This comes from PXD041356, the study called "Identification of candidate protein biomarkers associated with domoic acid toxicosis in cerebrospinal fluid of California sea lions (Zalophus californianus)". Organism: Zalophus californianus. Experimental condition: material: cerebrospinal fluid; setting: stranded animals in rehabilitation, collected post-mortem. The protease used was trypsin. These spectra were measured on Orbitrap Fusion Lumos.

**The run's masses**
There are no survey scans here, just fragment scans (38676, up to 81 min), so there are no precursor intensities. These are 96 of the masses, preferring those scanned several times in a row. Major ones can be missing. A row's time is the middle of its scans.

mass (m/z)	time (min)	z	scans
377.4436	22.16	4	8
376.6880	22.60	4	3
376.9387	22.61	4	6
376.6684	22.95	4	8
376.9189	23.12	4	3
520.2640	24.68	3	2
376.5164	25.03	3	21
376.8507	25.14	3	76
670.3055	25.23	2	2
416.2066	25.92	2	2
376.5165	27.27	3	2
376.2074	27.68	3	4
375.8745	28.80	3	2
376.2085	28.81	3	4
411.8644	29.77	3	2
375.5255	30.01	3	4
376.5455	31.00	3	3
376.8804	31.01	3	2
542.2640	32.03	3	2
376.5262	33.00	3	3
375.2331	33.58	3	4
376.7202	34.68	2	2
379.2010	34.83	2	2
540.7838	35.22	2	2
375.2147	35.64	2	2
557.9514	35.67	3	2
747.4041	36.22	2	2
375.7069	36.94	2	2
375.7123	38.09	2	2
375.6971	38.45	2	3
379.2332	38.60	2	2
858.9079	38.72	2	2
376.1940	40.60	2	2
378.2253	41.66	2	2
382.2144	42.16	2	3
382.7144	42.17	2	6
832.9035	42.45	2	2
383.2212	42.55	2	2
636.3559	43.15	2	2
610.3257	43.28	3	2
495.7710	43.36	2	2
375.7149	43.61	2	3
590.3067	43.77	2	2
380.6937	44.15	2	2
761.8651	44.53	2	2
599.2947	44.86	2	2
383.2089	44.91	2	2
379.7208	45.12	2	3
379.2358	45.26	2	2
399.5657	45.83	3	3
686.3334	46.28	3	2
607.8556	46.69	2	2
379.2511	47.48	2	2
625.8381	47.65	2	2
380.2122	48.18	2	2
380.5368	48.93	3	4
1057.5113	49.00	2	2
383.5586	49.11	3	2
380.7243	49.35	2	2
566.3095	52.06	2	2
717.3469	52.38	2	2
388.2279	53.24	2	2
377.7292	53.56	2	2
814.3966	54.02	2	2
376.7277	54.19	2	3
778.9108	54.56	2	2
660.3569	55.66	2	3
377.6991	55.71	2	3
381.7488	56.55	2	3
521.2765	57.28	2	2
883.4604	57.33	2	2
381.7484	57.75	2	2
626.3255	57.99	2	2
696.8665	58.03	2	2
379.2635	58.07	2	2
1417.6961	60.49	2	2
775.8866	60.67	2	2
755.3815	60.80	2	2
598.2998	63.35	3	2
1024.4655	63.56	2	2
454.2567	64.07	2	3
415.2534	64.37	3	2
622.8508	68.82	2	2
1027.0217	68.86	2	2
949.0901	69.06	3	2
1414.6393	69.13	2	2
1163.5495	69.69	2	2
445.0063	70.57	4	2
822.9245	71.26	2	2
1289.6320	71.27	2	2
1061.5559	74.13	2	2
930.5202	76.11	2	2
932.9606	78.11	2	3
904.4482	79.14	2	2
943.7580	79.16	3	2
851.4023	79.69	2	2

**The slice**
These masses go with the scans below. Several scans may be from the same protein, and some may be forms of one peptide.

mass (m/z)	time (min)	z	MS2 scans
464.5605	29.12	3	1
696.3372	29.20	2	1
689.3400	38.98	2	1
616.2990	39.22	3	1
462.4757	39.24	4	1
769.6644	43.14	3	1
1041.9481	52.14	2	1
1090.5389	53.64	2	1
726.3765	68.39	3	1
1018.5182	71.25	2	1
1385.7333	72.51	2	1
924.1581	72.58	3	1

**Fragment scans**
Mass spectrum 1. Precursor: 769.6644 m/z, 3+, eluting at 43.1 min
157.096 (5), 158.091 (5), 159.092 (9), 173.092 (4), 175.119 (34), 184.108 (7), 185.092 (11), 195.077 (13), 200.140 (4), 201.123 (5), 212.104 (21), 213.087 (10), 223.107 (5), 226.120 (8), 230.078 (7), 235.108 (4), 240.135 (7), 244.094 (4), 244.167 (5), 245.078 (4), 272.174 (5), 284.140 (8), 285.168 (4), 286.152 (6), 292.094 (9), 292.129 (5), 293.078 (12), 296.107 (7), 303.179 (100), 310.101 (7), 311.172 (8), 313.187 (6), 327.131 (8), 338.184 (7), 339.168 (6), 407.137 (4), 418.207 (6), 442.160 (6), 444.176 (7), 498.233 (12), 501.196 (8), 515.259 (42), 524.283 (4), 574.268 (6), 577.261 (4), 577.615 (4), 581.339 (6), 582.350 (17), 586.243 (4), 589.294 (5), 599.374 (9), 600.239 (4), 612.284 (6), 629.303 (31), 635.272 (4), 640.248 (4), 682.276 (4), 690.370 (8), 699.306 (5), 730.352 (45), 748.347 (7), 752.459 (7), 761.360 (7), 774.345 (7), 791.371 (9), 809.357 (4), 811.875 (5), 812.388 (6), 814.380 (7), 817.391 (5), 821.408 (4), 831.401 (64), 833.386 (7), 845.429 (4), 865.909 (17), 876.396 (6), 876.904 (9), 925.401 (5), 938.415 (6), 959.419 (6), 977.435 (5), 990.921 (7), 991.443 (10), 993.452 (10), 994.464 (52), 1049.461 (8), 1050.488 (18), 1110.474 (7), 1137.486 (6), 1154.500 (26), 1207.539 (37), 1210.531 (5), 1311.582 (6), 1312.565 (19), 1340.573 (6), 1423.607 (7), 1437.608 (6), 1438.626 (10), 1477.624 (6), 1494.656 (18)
Proposed sequence: NPDNDEKGPWC(+57.02)YTTNPDQR
Probability: 0.99
From: Plasminogen (PLG, A0A6J2DWR4)
Peak assignments: y(2) at 303.18; y(7) at 831.40; y(8) at 994.46; y(6) at 730.35; y(4) at 515.26; y(1) at 175.12; y(5) at 629.30; y(9) at 1154.50; b(2) at 212.10; y(12) at 1494.66; b(2)-NH3 at 195.08; y(4)-NH3 at 498.23; internal PD-CO at 185.09; internal PD at 213.09; W immonium at 159.09; y(14)^2 13C at 876.90; internal PW at 284.14; b(3) at 327.13; internal GPWC(+57.02) at 501.20; y(16)^2 at 990.92; y(7)-NH3 at 814.38; internal DN at 230.08; a(2) at 184.11; b(3)-NH3 at 310.10; y(14)^2 at 876.40; y(2)-NH3 at 286.15; y(10) at 1340.57; y(5)-NH3 at 612.28; internal PDND at 442.16; y(12)-NH3 at 1477.62; y(3) at 418.21; y(15)-NH3^2 at 925.40; y(13)^2 at 811.88; y(8)-NH3 at 977.44; y(1)-NH3 at 158.09; y(2)-H2O at 285.17; internal DQ at 244.09; internal DE at 245.08

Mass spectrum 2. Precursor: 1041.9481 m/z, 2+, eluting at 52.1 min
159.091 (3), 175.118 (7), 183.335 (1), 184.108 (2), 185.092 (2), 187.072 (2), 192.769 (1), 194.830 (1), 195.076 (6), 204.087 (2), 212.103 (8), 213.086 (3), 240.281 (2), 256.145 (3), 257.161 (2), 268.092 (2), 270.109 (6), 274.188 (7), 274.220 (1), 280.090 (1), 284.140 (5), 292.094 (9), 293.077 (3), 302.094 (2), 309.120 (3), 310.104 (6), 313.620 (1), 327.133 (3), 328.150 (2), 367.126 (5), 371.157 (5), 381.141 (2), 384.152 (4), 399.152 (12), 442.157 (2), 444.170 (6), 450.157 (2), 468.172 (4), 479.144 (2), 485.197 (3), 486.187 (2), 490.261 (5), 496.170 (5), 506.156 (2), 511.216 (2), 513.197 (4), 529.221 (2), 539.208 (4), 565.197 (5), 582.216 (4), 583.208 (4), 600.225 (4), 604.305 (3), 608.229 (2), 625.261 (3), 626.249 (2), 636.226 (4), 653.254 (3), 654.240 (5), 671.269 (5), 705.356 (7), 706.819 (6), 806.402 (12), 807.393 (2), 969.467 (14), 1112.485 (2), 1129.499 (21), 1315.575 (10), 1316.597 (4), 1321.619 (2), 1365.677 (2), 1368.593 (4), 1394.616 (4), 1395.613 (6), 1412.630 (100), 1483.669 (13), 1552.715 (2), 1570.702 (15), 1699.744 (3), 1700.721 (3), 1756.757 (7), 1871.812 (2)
Proposed sequence: NPDGESAPWC(+57.02)YTTNSEVR
Probability: 0.99
From: Plasminogen (PLG, A0A6J2DWR4)
Peak assignments: y(11) at 1412.63; y(9) at 1129.50; y(13) at 1570.70; y(8) at 969.47; y(12) at 1483.67; y(7) at 806.40; internal PDGE at 399.15; y(10) at 1315.58; b(2) at 212.10; y(2) at 274.19; y(1) at 175.12; y(15) at 1756.76; y(6) at 705.36; internal PWC(+57.02) at 444.17; y(11)-NH3 at 1395.61; internal PDG at 270.11; y(11)^2 at 706.82; b(3)-NH3 at 310.10; b(2)-NH3 at 195.08; y(4) at 490.26; b(4)-NH3 at 367.13; b(5)-NH3 at 496.17; b(7)-NH3 at 654.24; b(7) at 671.27; internal PW at 284.14; y(11)-H2O at 1394.62; b(5) at 513.20; b(6)-H2O at 582.22; b(4) at 384.15; b(6) at 600.23; b(6)-NH3 at 583.21; b(3)-H2O at 309.12; internal PD at 213.09; b(7)-H2O at 653.25; y(5) at 604.31; W immonium at 159.09; internal PW-CO at 256.15; b(3) at 327.13; y(14) at 1699.74; a(5) at 485.20; a(2) at 184.11; y(2)-NH3 at 257.16; internal PDGES at 486.19; internal GE at 187.07; internal PD-CO at 185.09

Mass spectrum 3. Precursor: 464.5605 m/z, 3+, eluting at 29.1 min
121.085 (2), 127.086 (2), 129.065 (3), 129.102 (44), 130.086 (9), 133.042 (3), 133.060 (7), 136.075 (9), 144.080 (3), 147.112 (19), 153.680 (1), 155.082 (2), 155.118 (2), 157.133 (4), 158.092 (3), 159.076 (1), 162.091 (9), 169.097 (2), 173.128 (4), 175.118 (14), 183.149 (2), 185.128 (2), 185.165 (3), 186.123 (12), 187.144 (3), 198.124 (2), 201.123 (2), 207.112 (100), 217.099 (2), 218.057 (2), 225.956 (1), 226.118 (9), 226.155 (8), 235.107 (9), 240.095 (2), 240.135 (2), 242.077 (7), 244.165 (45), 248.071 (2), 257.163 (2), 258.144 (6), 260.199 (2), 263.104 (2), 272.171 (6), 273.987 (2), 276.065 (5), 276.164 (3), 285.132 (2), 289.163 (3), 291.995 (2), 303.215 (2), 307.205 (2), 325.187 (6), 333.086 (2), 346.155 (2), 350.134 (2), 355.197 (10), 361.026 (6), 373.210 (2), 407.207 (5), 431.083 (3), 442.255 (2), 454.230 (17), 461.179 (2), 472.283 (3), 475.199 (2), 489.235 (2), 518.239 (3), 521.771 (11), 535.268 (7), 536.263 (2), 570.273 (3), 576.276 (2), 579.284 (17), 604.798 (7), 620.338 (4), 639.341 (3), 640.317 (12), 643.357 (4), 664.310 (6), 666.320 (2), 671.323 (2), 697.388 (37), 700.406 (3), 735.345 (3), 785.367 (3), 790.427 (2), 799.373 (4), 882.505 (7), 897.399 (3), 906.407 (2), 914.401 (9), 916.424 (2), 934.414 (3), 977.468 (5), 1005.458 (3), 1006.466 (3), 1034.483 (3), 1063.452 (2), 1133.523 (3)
Proposed sequence: SFDC(+57.02)GKPQVEPK
Probability: 0.99
From: Plasminogen (PLG, A0A6J2DWR4)
Peak assignments: a(2) at 207.11; y(2) at 244.17; y(1)-H2O at 129.10; y(6) at 697.39; y(1) at 147.11; internal PQVE at 454.23; y(10)^2 at 579.28; internal GK at 186.12; y(9)^2 at 521.77; y(3)-H2O at 355.20; y(1)-NH3 at 130.09; b(2) at 235.11; internal PQ at 226.12; y(2)-H2O at 226.16; y(8) at 882.51; internal PQV at 325.19; internal DC(+57.02) at 276.07; C(cam) immonium at 133.04; y(10)-H2O^2 at 570.27; internal DC(+57.02)GK at 461.18; internal DC(+57.02)G at 333.09; internal C(+57.02)GK at 346.16; y(3) at 373.21; b(2)-H2O at 217.10; internal DC(+57.02)-CO at 248.07; internal FD at 263.10; internal C(+57.02)G at 218.06; internal PQ-CO at 198.12; b(3) at 350.13
Looks chimeric with: ESKPLTAEQMTR, charge 3, m/z 464.24; its peaks: y(1) at 175.12; y(2) at 276.16; y(3) at 407.21; y(4) at 535.27; y(5) at 664.31; y(6) at 735.35

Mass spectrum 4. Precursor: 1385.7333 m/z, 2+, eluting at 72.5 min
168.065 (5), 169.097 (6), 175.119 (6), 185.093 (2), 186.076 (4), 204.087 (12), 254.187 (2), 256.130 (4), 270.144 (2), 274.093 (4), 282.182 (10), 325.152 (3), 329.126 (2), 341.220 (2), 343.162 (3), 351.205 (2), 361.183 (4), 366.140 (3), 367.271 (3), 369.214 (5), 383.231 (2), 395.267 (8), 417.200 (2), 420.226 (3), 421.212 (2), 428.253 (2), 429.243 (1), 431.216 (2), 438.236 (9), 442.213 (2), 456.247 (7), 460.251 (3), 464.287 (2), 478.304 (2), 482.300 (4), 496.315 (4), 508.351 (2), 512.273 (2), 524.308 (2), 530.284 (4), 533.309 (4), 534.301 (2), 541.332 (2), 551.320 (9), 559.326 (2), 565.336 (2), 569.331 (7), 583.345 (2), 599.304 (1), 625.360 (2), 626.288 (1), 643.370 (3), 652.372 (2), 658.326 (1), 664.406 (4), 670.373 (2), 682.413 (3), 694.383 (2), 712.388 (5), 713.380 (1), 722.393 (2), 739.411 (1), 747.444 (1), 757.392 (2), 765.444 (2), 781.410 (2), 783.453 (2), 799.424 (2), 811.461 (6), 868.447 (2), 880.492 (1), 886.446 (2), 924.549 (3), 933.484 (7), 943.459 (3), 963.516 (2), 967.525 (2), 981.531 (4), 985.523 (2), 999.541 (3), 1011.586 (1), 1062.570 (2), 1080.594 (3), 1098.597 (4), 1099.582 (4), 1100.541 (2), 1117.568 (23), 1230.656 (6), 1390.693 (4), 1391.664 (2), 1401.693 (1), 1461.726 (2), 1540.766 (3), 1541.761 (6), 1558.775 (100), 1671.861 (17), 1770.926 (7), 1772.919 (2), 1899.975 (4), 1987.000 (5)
Proposed sequence: LSSPAIITSEVIPAC(+57.02)LPSPNYVVADR picked at isotope +1
Probability: 0.99
From: Plasminogen (PLG, A0A6J2DWR4)
Peak assignments: y(14) at 1558.78; y(10) at 1117.57; y(15) at 1671.86; internal PAI at 282.18; b(5)-H2O at 438.24; b(6)-H2O at 551.32; internal PAII at 395.27; b(6) at 569.33; y(16) at 1770.93; y(8) at 933.48; b(5) at 456.25; y(1) at 175.12; internal PA at 169.10; y(11) at 1230.66; y(14)-NH3 at 1541.76; y(18) at 1987.00; internal SPAI at 369.21; b(10)-H2O at 981.53; y(3) at 361.18; y(17) at 1899.98; y(12) at 1390.69; internal SPA at 256.13; internal PAIIT at 496.32; b(7)-H2O at 664.41; b(11) at 1098.60; b(11)-H2O at 1080.59; y(4) at 460.25; internal SSPA at 343.16; y(14)-H2O at 1540.77; b(7) at 682.41; b(10) at 999.54; y(13) at 1461.73; y(6) at 722.39; y(5) at 559.33; b(8) at 783.45; internal TSEV at 417.20; y(10)-NH3 at 1100.54; internal ITSE at 431.22; internal PAIITS at 583.35; b(8)-H2O at 765.44; b(3)-H2O at 270.14; a(5) at 428.25; internal IPAC(+57.02) at 442.21; internal SP at 185.09; internal PSPNYV at 658.33

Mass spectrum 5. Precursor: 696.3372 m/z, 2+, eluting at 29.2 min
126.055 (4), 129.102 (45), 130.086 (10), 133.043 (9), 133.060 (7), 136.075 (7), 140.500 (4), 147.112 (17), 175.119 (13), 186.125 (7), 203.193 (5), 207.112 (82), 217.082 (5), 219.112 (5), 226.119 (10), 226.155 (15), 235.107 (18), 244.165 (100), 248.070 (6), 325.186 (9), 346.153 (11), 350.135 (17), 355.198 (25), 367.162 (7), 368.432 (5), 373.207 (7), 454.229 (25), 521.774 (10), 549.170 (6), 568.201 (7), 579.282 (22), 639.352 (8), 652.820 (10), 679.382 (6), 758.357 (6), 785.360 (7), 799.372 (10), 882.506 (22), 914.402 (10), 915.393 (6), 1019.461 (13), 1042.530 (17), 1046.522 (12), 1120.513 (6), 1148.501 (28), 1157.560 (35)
The same neutral mass as scan 3, in a different charge state and at about the same time. The peaks in common include scan 3's b(2), b(3), y(1), y(2), y(3), y(8), y(9)^2 and y(10)^2.
Proposed sequence: SFDC(+57.02)GKPQVEPK
Probability: 0.99
From: Plasminogen (PLG, A0A6J2DWR4)
Peak assignments: y(2) at 244.17; a(2) at 207.11; y(1)-H2O at 129.10; y(10) at 1157.56; b(10) at 1148.50; internal PQVE at 454.23; y(3)-H2O at 355.20; y(10)^2 at 579.28; y(8) at 882.51; b(2) at 235.11; y(1) at 147.11; y(9) at 1042.53; b(3) at 350.14; y(2)-H2O at 226.16; b(9) at 1019.46; internal C(+57.02)GK at 346.15; y(11)^2 at 652.82; y(1)-NH3 at 130.09; y(9)^2 at 521.77; internal PQ at 226.12; internal PQV at 325.19; C(cam) immonium at 133.04; internal GK at 186.13; y(3) at 373.21; b(5)-H2O at 549.17; a(10) at 1120.51; y(6)-H2O at 679.38

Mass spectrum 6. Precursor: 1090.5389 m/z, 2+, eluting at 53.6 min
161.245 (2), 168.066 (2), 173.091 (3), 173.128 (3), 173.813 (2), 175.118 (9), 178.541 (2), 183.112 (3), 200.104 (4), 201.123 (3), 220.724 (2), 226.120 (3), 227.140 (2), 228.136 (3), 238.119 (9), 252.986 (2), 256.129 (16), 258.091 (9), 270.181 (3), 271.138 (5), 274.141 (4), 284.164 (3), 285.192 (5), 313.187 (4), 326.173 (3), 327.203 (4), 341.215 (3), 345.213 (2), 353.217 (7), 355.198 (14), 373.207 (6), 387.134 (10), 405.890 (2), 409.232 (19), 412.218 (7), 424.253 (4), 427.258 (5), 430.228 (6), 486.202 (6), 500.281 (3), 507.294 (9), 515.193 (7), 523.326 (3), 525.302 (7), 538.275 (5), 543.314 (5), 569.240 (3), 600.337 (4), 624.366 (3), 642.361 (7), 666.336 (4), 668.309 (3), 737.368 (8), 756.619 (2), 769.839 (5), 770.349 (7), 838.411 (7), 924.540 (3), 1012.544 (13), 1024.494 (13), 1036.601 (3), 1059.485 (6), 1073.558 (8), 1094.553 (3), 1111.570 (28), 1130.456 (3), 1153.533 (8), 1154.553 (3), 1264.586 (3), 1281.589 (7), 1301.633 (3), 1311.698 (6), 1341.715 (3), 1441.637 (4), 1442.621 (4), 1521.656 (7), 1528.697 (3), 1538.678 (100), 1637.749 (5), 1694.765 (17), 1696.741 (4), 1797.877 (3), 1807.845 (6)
Proposed sequence: ATTVLGVPC(+57.02)QEWTAQEPHR
Probability: 0.99
From: Plasminogen (PLG, A0A6J2DWR4)
Peak assignments: y(12) at 1538.68; y(3) at 409.23; y(14) at 1694.77; b(3)-H2O at 256.13; b(4)-H2O at 355.20; y(8) at 1024.49; y(1) at 175.12; internal PC(+57.02) at 258.09; y(6) at 737.37; y(9) at 1153.53; y(12)-NH3 at 1521.66; y(7) at 838.41; internal PC(+57.02)QE at 515.19; b(6)-H2O at 525.30; y(10) at 1281.59; b(4) at 373.21; y(15) at 1807.85; y(12)^2 at 769.84; y(13) at 1637.75; b(6) at 543.31; y(4) at 538.28; internal AQ at 200.10; y(5) at 666.34; y(11) at 1441.64; b(3) at 274.14; b(7)-H2O at 624.37; internal VLG at 270.18; b(2) at 173.09; y(10)-NH3 at 1264.59; internal TV-H2O at 183.11; internal TV-CO at 173.13; internal TV at 201.12; a(4) at 345.21

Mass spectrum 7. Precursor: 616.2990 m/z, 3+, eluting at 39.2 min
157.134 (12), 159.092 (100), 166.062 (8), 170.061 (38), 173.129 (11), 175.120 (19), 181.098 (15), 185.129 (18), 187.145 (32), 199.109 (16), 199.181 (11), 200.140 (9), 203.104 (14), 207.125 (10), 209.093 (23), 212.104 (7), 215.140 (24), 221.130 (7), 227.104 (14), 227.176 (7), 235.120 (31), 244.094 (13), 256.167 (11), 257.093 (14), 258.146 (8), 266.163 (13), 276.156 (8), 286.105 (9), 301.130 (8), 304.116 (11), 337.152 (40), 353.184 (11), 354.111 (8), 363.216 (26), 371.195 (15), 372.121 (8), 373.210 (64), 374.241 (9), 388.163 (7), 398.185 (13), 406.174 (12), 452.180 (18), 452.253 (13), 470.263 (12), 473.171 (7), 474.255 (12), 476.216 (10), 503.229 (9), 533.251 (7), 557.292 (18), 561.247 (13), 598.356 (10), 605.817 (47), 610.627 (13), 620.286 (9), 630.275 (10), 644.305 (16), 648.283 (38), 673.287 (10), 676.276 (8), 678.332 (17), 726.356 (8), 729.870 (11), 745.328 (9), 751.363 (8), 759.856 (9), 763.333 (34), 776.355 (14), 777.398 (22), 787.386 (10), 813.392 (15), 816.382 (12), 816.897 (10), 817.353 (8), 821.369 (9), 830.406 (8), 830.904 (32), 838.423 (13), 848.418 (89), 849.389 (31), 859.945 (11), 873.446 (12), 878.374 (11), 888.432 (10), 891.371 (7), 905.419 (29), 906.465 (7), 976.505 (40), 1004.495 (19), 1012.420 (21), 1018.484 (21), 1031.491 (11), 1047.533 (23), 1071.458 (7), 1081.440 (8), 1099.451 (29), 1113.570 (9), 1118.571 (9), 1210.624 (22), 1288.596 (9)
Proposed sequence: WSDTFPHKPNYTPEK
Probability: 0.99
From: Plasminogen (PLG, A0A6J2DWR4)
Peak assignments: W immonium at 159.09; y(7) at 848.42; y(3) at 373.21; y(10)^2 at 605.82; y(8) at 976.51; y(14)^2 at 830.90; internal PHK at 363.22; y(10) at 1210.62; y(9)^2 at 557.29; precursor-NH3^3 at 610.63; y(4) at 474.26; internal SDT at 304.12; y(12)^2 at 729.87; internal PNYT at 476.22; y(13)^2 at 787.39; internal SDT-H2O at 286.11; y(5)-NH3 at 620.29; y(9) at 1113.57; y(2) at 276.16; y(7)-H2O at 830.41; y(6) at 751.36; y(2)-H2O at 258.15

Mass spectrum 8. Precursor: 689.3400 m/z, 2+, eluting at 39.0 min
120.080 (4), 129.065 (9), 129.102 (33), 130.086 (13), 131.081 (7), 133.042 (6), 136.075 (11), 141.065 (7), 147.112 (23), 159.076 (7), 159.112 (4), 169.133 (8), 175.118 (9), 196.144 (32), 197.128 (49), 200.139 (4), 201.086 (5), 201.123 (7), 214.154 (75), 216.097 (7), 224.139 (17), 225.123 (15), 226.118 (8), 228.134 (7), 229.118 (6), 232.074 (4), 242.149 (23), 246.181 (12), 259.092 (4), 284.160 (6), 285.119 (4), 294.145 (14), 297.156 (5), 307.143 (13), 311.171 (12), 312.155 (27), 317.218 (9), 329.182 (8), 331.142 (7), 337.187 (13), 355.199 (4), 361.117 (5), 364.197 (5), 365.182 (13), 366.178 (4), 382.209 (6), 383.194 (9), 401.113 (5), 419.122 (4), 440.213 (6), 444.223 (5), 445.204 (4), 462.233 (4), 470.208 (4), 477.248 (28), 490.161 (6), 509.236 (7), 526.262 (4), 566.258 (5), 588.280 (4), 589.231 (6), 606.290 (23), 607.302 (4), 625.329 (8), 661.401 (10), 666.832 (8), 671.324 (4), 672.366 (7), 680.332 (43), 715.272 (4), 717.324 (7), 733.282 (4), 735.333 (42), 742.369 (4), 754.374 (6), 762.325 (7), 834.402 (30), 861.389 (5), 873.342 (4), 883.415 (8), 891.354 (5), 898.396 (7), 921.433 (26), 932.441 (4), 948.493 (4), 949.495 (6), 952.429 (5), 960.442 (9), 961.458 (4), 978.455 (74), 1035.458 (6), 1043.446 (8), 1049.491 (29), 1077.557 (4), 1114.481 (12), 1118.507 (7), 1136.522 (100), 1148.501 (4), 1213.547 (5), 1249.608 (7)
Proposed sequence: QLSAGSVEEC(+57.02)AVK
Probability: 0.99
From: Plasminogen (PLG, A0A6J2DWR4)
Peak assignments: y(11) at 1136.52; a(2) at 214.15; y(9) at 978.46; precursor-H2O^2 at 680.33; y(6) at 735.33; y(1)-H2O at 129.10; y(7) at 834.40; y(10) at 1049.49; y(4) at 477.25; b(3)-NH3 at 312.16; y(8) at 921.43; y(5) at 606.29; y(1) at 147.11; b(2) at 242.15; b(2)-H2O at 224.14; b(2)-NH3 at 225.12; y(1)-NH3 at 130.09; b(11)-H2O at 1114.48; b(3)-H2O at 311.17; y(2) at 246.18; y(9)-H2O at 960.44; y(3) at 317.22; internal AG at 129.07; b(4)-NH3 at 383.19; b(3) at 329.18; b(10)-H2O at 1043.45; b(7)-H2O at 625.33; b(9)-H2O at 883.42; internal LS at 201.12; internal SA-CO at 131.08; internal SA at 159.08; internal C(+57.02)AV at 331.14; y(6)-H2O at 717.32; y(11)-H2O at 1118.51; y(12) at 1249.61; internal SA-H2O at 141.07; internal SAG at 216.10; b(5)-NH3 at 440.21; C(cam) immonium at 133.04; internal VE at 229.12; b(4)-H2O at 382.21; b(8)-H2O at 754.37; internal EEC(+57.02)A at 490.16; internal EEC(+57.02)-H2O at 401.11; b(12)-H2O at 1213.55; internal EC(+57.02)A at 361.12; b(6)-H2O at 526.26; y(5)-H2O at 588.28; internal EE at 259.09; internal EEC(+57.02) at 419.12; internal C(+57.02)A at 232.07

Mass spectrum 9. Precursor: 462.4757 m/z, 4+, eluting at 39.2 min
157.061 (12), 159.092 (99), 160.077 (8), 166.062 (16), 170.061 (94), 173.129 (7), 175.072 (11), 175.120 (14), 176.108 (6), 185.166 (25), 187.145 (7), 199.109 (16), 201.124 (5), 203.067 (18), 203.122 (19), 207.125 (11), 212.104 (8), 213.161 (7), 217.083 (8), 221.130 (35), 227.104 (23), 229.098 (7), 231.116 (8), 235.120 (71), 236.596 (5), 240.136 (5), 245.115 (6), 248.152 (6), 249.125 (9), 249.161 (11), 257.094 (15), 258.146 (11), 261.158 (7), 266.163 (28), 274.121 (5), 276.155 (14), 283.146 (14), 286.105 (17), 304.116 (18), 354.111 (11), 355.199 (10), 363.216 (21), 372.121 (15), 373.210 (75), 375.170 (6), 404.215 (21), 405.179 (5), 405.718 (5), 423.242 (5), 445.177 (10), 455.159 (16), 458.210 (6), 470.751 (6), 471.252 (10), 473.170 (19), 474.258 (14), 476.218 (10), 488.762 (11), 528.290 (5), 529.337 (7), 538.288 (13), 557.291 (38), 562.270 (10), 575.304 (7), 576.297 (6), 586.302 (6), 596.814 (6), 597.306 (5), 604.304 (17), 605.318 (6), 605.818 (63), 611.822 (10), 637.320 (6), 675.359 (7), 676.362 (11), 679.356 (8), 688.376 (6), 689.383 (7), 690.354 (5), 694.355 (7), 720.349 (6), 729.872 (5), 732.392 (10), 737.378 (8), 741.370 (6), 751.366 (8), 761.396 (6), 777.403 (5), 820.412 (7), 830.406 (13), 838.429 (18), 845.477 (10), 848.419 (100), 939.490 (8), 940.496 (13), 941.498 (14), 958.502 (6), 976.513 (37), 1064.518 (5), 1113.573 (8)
Same neutral mass as scan 7, at another charge and at about the same time. Recurring here: scan 7's y(4), y(6), y(7), y(8), y(9), y(9)^2, y(10)^2 and y(12)^2.
Proposed sequence: WSDTFPHKPNYTPEK
Probability: 0.99
From: Plasminogen (PLG, A0A6J2DWR4)
Peak assignments: y(7) at 848.42; W immonium at 159.09; y(3) at 373.21; y(10)^2 at 605.82; y(9)^2 at 557.29; y(8) at 976.51; y(10)^3 at 404.22; internal PHK at 363.22; internal SDT at 304.12; internal SDT-H2O at 286.11; y(4) at 474.26; y(2) at 276.16; y(7)-H2O at 830.41; y(8)^2 at 488.76; y(2)-H2O at 258.15; internal PNYT at 476.22; y(3)-H2O at 355.20; y(6) at 751.37; internal PHKPNY at 737.38; y(9) at 1113.57; y(11)^2 at 679.36; y(5) at 637.32; y(10)-H2O^2 at 596.81; internal PNY at 375.17; y(8)-H2O at 958.50; y(10)-NH3^2 at 597.31; y(12)^2 at 729.87; b(2) at 274.12

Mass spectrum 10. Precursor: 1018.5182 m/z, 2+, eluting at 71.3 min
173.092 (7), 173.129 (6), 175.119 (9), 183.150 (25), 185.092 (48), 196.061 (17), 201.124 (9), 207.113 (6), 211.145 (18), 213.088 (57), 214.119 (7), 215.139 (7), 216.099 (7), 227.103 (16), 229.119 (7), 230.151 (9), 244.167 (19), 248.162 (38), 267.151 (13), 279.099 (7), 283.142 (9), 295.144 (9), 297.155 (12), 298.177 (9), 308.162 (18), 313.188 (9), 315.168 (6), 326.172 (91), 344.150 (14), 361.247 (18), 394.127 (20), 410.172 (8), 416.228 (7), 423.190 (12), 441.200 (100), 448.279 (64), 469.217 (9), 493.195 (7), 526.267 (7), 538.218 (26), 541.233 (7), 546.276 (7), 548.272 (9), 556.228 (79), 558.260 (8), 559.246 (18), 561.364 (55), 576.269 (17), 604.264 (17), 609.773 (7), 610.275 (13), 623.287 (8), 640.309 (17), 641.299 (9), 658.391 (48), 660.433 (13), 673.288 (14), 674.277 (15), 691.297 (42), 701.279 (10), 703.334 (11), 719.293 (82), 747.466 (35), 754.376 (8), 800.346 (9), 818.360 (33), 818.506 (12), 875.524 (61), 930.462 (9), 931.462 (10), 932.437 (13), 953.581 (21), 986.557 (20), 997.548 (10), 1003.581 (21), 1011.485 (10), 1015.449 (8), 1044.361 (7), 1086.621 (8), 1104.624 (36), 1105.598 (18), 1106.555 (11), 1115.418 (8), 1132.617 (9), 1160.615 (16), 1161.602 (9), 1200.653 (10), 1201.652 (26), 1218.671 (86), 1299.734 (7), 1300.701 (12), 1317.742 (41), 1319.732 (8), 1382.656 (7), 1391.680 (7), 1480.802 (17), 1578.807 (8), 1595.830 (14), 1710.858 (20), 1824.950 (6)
Proposed sequence: DPLDDYVNTQGASVLSLTK
Probability: 0.99
From: Plasminogen (PLG, A0A6J2DWR4)
Peak assignments: b(4) at 441.20; b(3) at 326.17; y(12) at 1218.67; b(6) at 719.29; b(5) at 556.23; y(4) at 448.28; y(9) at 875.52; b(2) at 213.09; y(5) at 561.36; a(2) at 185.09; a(6) at 691.30; y(13) at 1317.74; y(2) at 248.16; y(11) at 1104.62; y(7) at 747.47; b(7) at 818.36; y(12)-NH3 at 1201.65; b(5)-H2O at 538.22; internal PL-CO at 183.15; y(10) at 1003.58; y(10)-NH3 at 986.56; internal DDY at 394.13; y(16) at 1710.86; internal PL at 211.15; b(3)-H2O at 308.16; y(3) at 361.25; internal PLDDY at 604.26; y(14) at 1480.80; y(15) at 1595.83; internal LDD at 344.15; y(6) at 660.43; internal VNT-H2O at 297.16; b(4)-H2O at 423.19; y(8) at 818.51; y(13)-NH3 at 1300.70; internal PLDDYV at 703.33; y(12)-H2O at 1200.65; b(6)-H2O at 701.28; y(2)-H2O at 230.15; b(7)-H2O at 800.35; internal LS at 201.12; a(3) at 298.18; y(11)-H2O at 1086.62; b(9)-H2O at 1015.45; y(15)-NH3 at 1578.81; internal DY at 279.10; y(13)-H2O at 1299.73; internal DDYV at 493.20; internal VN at 214.12; internal NT at 216.10; internal LD at 229.12; internal LT at 215.14; internal LS-CO at 173.13; internal VNT at 315.17

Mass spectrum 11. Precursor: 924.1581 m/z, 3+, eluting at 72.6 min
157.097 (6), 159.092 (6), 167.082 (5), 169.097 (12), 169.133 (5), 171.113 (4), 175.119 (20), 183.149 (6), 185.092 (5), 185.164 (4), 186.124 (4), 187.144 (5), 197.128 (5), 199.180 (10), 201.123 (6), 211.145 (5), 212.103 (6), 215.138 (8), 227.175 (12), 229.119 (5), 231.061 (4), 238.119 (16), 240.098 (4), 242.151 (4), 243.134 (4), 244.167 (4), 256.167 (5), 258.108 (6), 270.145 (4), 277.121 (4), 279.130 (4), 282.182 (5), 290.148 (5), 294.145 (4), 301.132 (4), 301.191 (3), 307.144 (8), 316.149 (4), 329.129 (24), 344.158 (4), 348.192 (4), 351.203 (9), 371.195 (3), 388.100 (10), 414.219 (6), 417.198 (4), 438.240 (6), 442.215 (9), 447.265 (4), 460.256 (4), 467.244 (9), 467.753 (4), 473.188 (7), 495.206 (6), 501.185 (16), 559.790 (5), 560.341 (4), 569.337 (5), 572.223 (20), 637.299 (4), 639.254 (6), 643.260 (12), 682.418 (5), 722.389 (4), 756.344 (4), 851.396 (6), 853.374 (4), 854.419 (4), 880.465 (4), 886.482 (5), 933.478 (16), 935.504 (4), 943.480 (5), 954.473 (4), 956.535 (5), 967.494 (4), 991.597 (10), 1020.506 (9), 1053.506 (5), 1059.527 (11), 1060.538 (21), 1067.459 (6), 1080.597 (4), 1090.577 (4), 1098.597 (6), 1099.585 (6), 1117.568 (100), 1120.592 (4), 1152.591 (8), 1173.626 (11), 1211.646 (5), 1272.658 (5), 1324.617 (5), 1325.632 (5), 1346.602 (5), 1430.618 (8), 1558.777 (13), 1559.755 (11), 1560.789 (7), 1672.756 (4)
Proposed sequence: LSSPAIITSEVIPAC(+57.02)LPSPNYVVADR picked at isotope +1
Probability: 0.90
From: Plasminogen (PLG, A0A6J2DWR4)
Peak assignments: y(10) at 1117.57; internal PAC(+57.02) at 329.13; y(1) at 175.12; y(8) at 933.48; y(14) at 1558.78; internal IPAC(+57.02) at 442.22; y(8)^2 at 467.24; y(9) at 1020.51; b(11) at 1098.60; b(2) at 201.12; b(5)-H2O at 438.24; b(6) at 569.34; internal PAI at 282.18; y(2) at 290.15; b(7) at 682.42; y(6) at 722.39; b(11)-H2O at 1080.60; b(3)-H2O at 270.15; internal SEV at 316.15; y(4) at 460.26; internal TSEV at 417.20; y(3)-NH3 at 344.16

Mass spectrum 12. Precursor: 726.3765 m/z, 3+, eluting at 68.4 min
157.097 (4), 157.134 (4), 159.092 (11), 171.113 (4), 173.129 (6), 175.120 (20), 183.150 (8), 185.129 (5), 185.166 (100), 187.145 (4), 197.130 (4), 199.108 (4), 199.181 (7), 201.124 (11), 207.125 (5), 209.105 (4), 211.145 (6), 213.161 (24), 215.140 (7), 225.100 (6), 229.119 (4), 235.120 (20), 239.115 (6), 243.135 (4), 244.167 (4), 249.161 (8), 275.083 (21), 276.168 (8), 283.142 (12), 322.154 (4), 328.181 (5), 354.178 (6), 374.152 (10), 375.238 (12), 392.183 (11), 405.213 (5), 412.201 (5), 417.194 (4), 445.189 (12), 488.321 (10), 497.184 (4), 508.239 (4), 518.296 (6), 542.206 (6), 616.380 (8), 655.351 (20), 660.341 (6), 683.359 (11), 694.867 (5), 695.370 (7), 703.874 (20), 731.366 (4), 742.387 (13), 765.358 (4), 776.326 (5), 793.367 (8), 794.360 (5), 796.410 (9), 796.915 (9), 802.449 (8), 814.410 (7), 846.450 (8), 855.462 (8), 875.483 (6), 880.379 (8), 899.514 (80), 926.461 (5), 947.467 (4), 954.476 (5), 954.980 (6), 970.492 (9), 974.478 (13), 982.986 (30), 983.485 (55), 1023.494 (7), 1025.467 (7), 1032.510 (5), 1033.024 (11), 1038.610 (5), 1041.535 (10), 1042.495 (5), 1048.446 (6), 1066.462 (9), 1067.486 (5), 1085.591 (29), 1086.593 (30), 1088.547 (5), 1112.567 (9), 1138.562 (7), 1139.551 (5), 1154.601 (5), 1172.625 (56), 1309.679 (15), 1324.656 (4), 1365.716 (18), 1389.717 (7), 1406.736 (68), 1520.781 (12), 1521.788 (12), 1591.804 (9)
Proposed sequence: IVGGC(+57.02)VANPHSWPWQISLR
Probability: 0.99
From: Plasminogen (PLG, A0A6J2DWR4)
Peak assignments: a(2) at 185.17; y(7) at 899.51; y(11) at 1406.74; y(9) at 1172.63; y(17)^2 13C at 983.49; y(17)^2 at 982.99; y(8) 13C at 1086.59; y(8) at 1085.59; b(2) at 213.16; internal GGC(+57.02) at 275.08; y(10)^2 at 655.35; y(11)^2 at 703.87; y(1) at 175.12; internal PH at 235.12; y(10) at 1309.68; y(17)-NH3^2 at 974.48; y(12) 13C at 1521.79; y(3) at 375.24; y(12) at 1520.78; internal C(+57.02)VAN at 445.19; internal ANP at 283.14; internal IS at 201.12; W immonium at 159.09; internal VGGC(+57.02) at 374.15; y(4) at 488.32; y(13)^2 13C at 796.92; y(13) at 1591.80; y(13)^2 at 796.41; y(5) at 616.38; y(11)-NH3 at 1389.72; y(11)-H2O^2 13C at 695.37; y(16)^2 13C at 954.98; internal HS at 225.10; internal IS-CO at 173.13; internal PWQ at 412.20; y(18)^2 at 1032.51; y(9)-H2O at 1154.60; internal PH-CO at 207.13; y(16)^2 at 954.48; y(11)-H2O^2 at 694.87; internal VA at 171.11; internal PHS at 322.15; internal VG at 157.10

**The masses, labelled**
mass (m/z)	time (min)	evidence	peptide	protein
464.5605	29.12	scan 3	SFDC(+57.02)GKPQVEPK	PLG
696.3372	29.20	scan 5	SFDC(+57.02)GKPQVEPK	PLG
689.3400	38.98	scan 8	QLSAGSVEEC(+57.02)AVK	PLG
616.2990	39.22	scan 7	WSDTFPHKPNYTPEK	PLG
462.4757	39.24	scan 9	WSDTFPHKPNYTPEK	PLG
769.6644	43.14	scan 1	NPDNDEKGPWC(+57.02)YTTNPDQR	PLG
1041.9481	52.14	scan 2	NPDGESAPWC(+57.02)YTTNSEVR	PLG
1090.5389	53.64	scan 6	ATTVLGVPC(+57.02)QEWTAQEPHR	PLG
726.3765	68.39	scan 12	IVGGC(+57.02)VANPHSWPWQISLR	PLG
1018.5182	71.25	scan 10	DPLDDYVNTQGASVLSLTK	PLG
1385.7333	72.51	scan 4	LSSPAIITSEVIPAC(+57.02)LPSPNYVVADR picked at isotope +1	PLG
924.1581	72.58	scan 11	LSSPAIITSEVIPAC(+57.02)LPSPNYVVADR picked at isotope +1	PLG

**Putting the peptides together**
- Scans 1, 2, 3, 4, 5, 6, 7, 8, 9, 10, 11 and 12: 9 peptides of Plasminogen (PLG, A0A6J2DWR4). These scans cover residues 20-38, 40-52, 127-141, 154-172, 326-343, 496-514, 566-577, 583-601 and 673-698 of its 812 residues.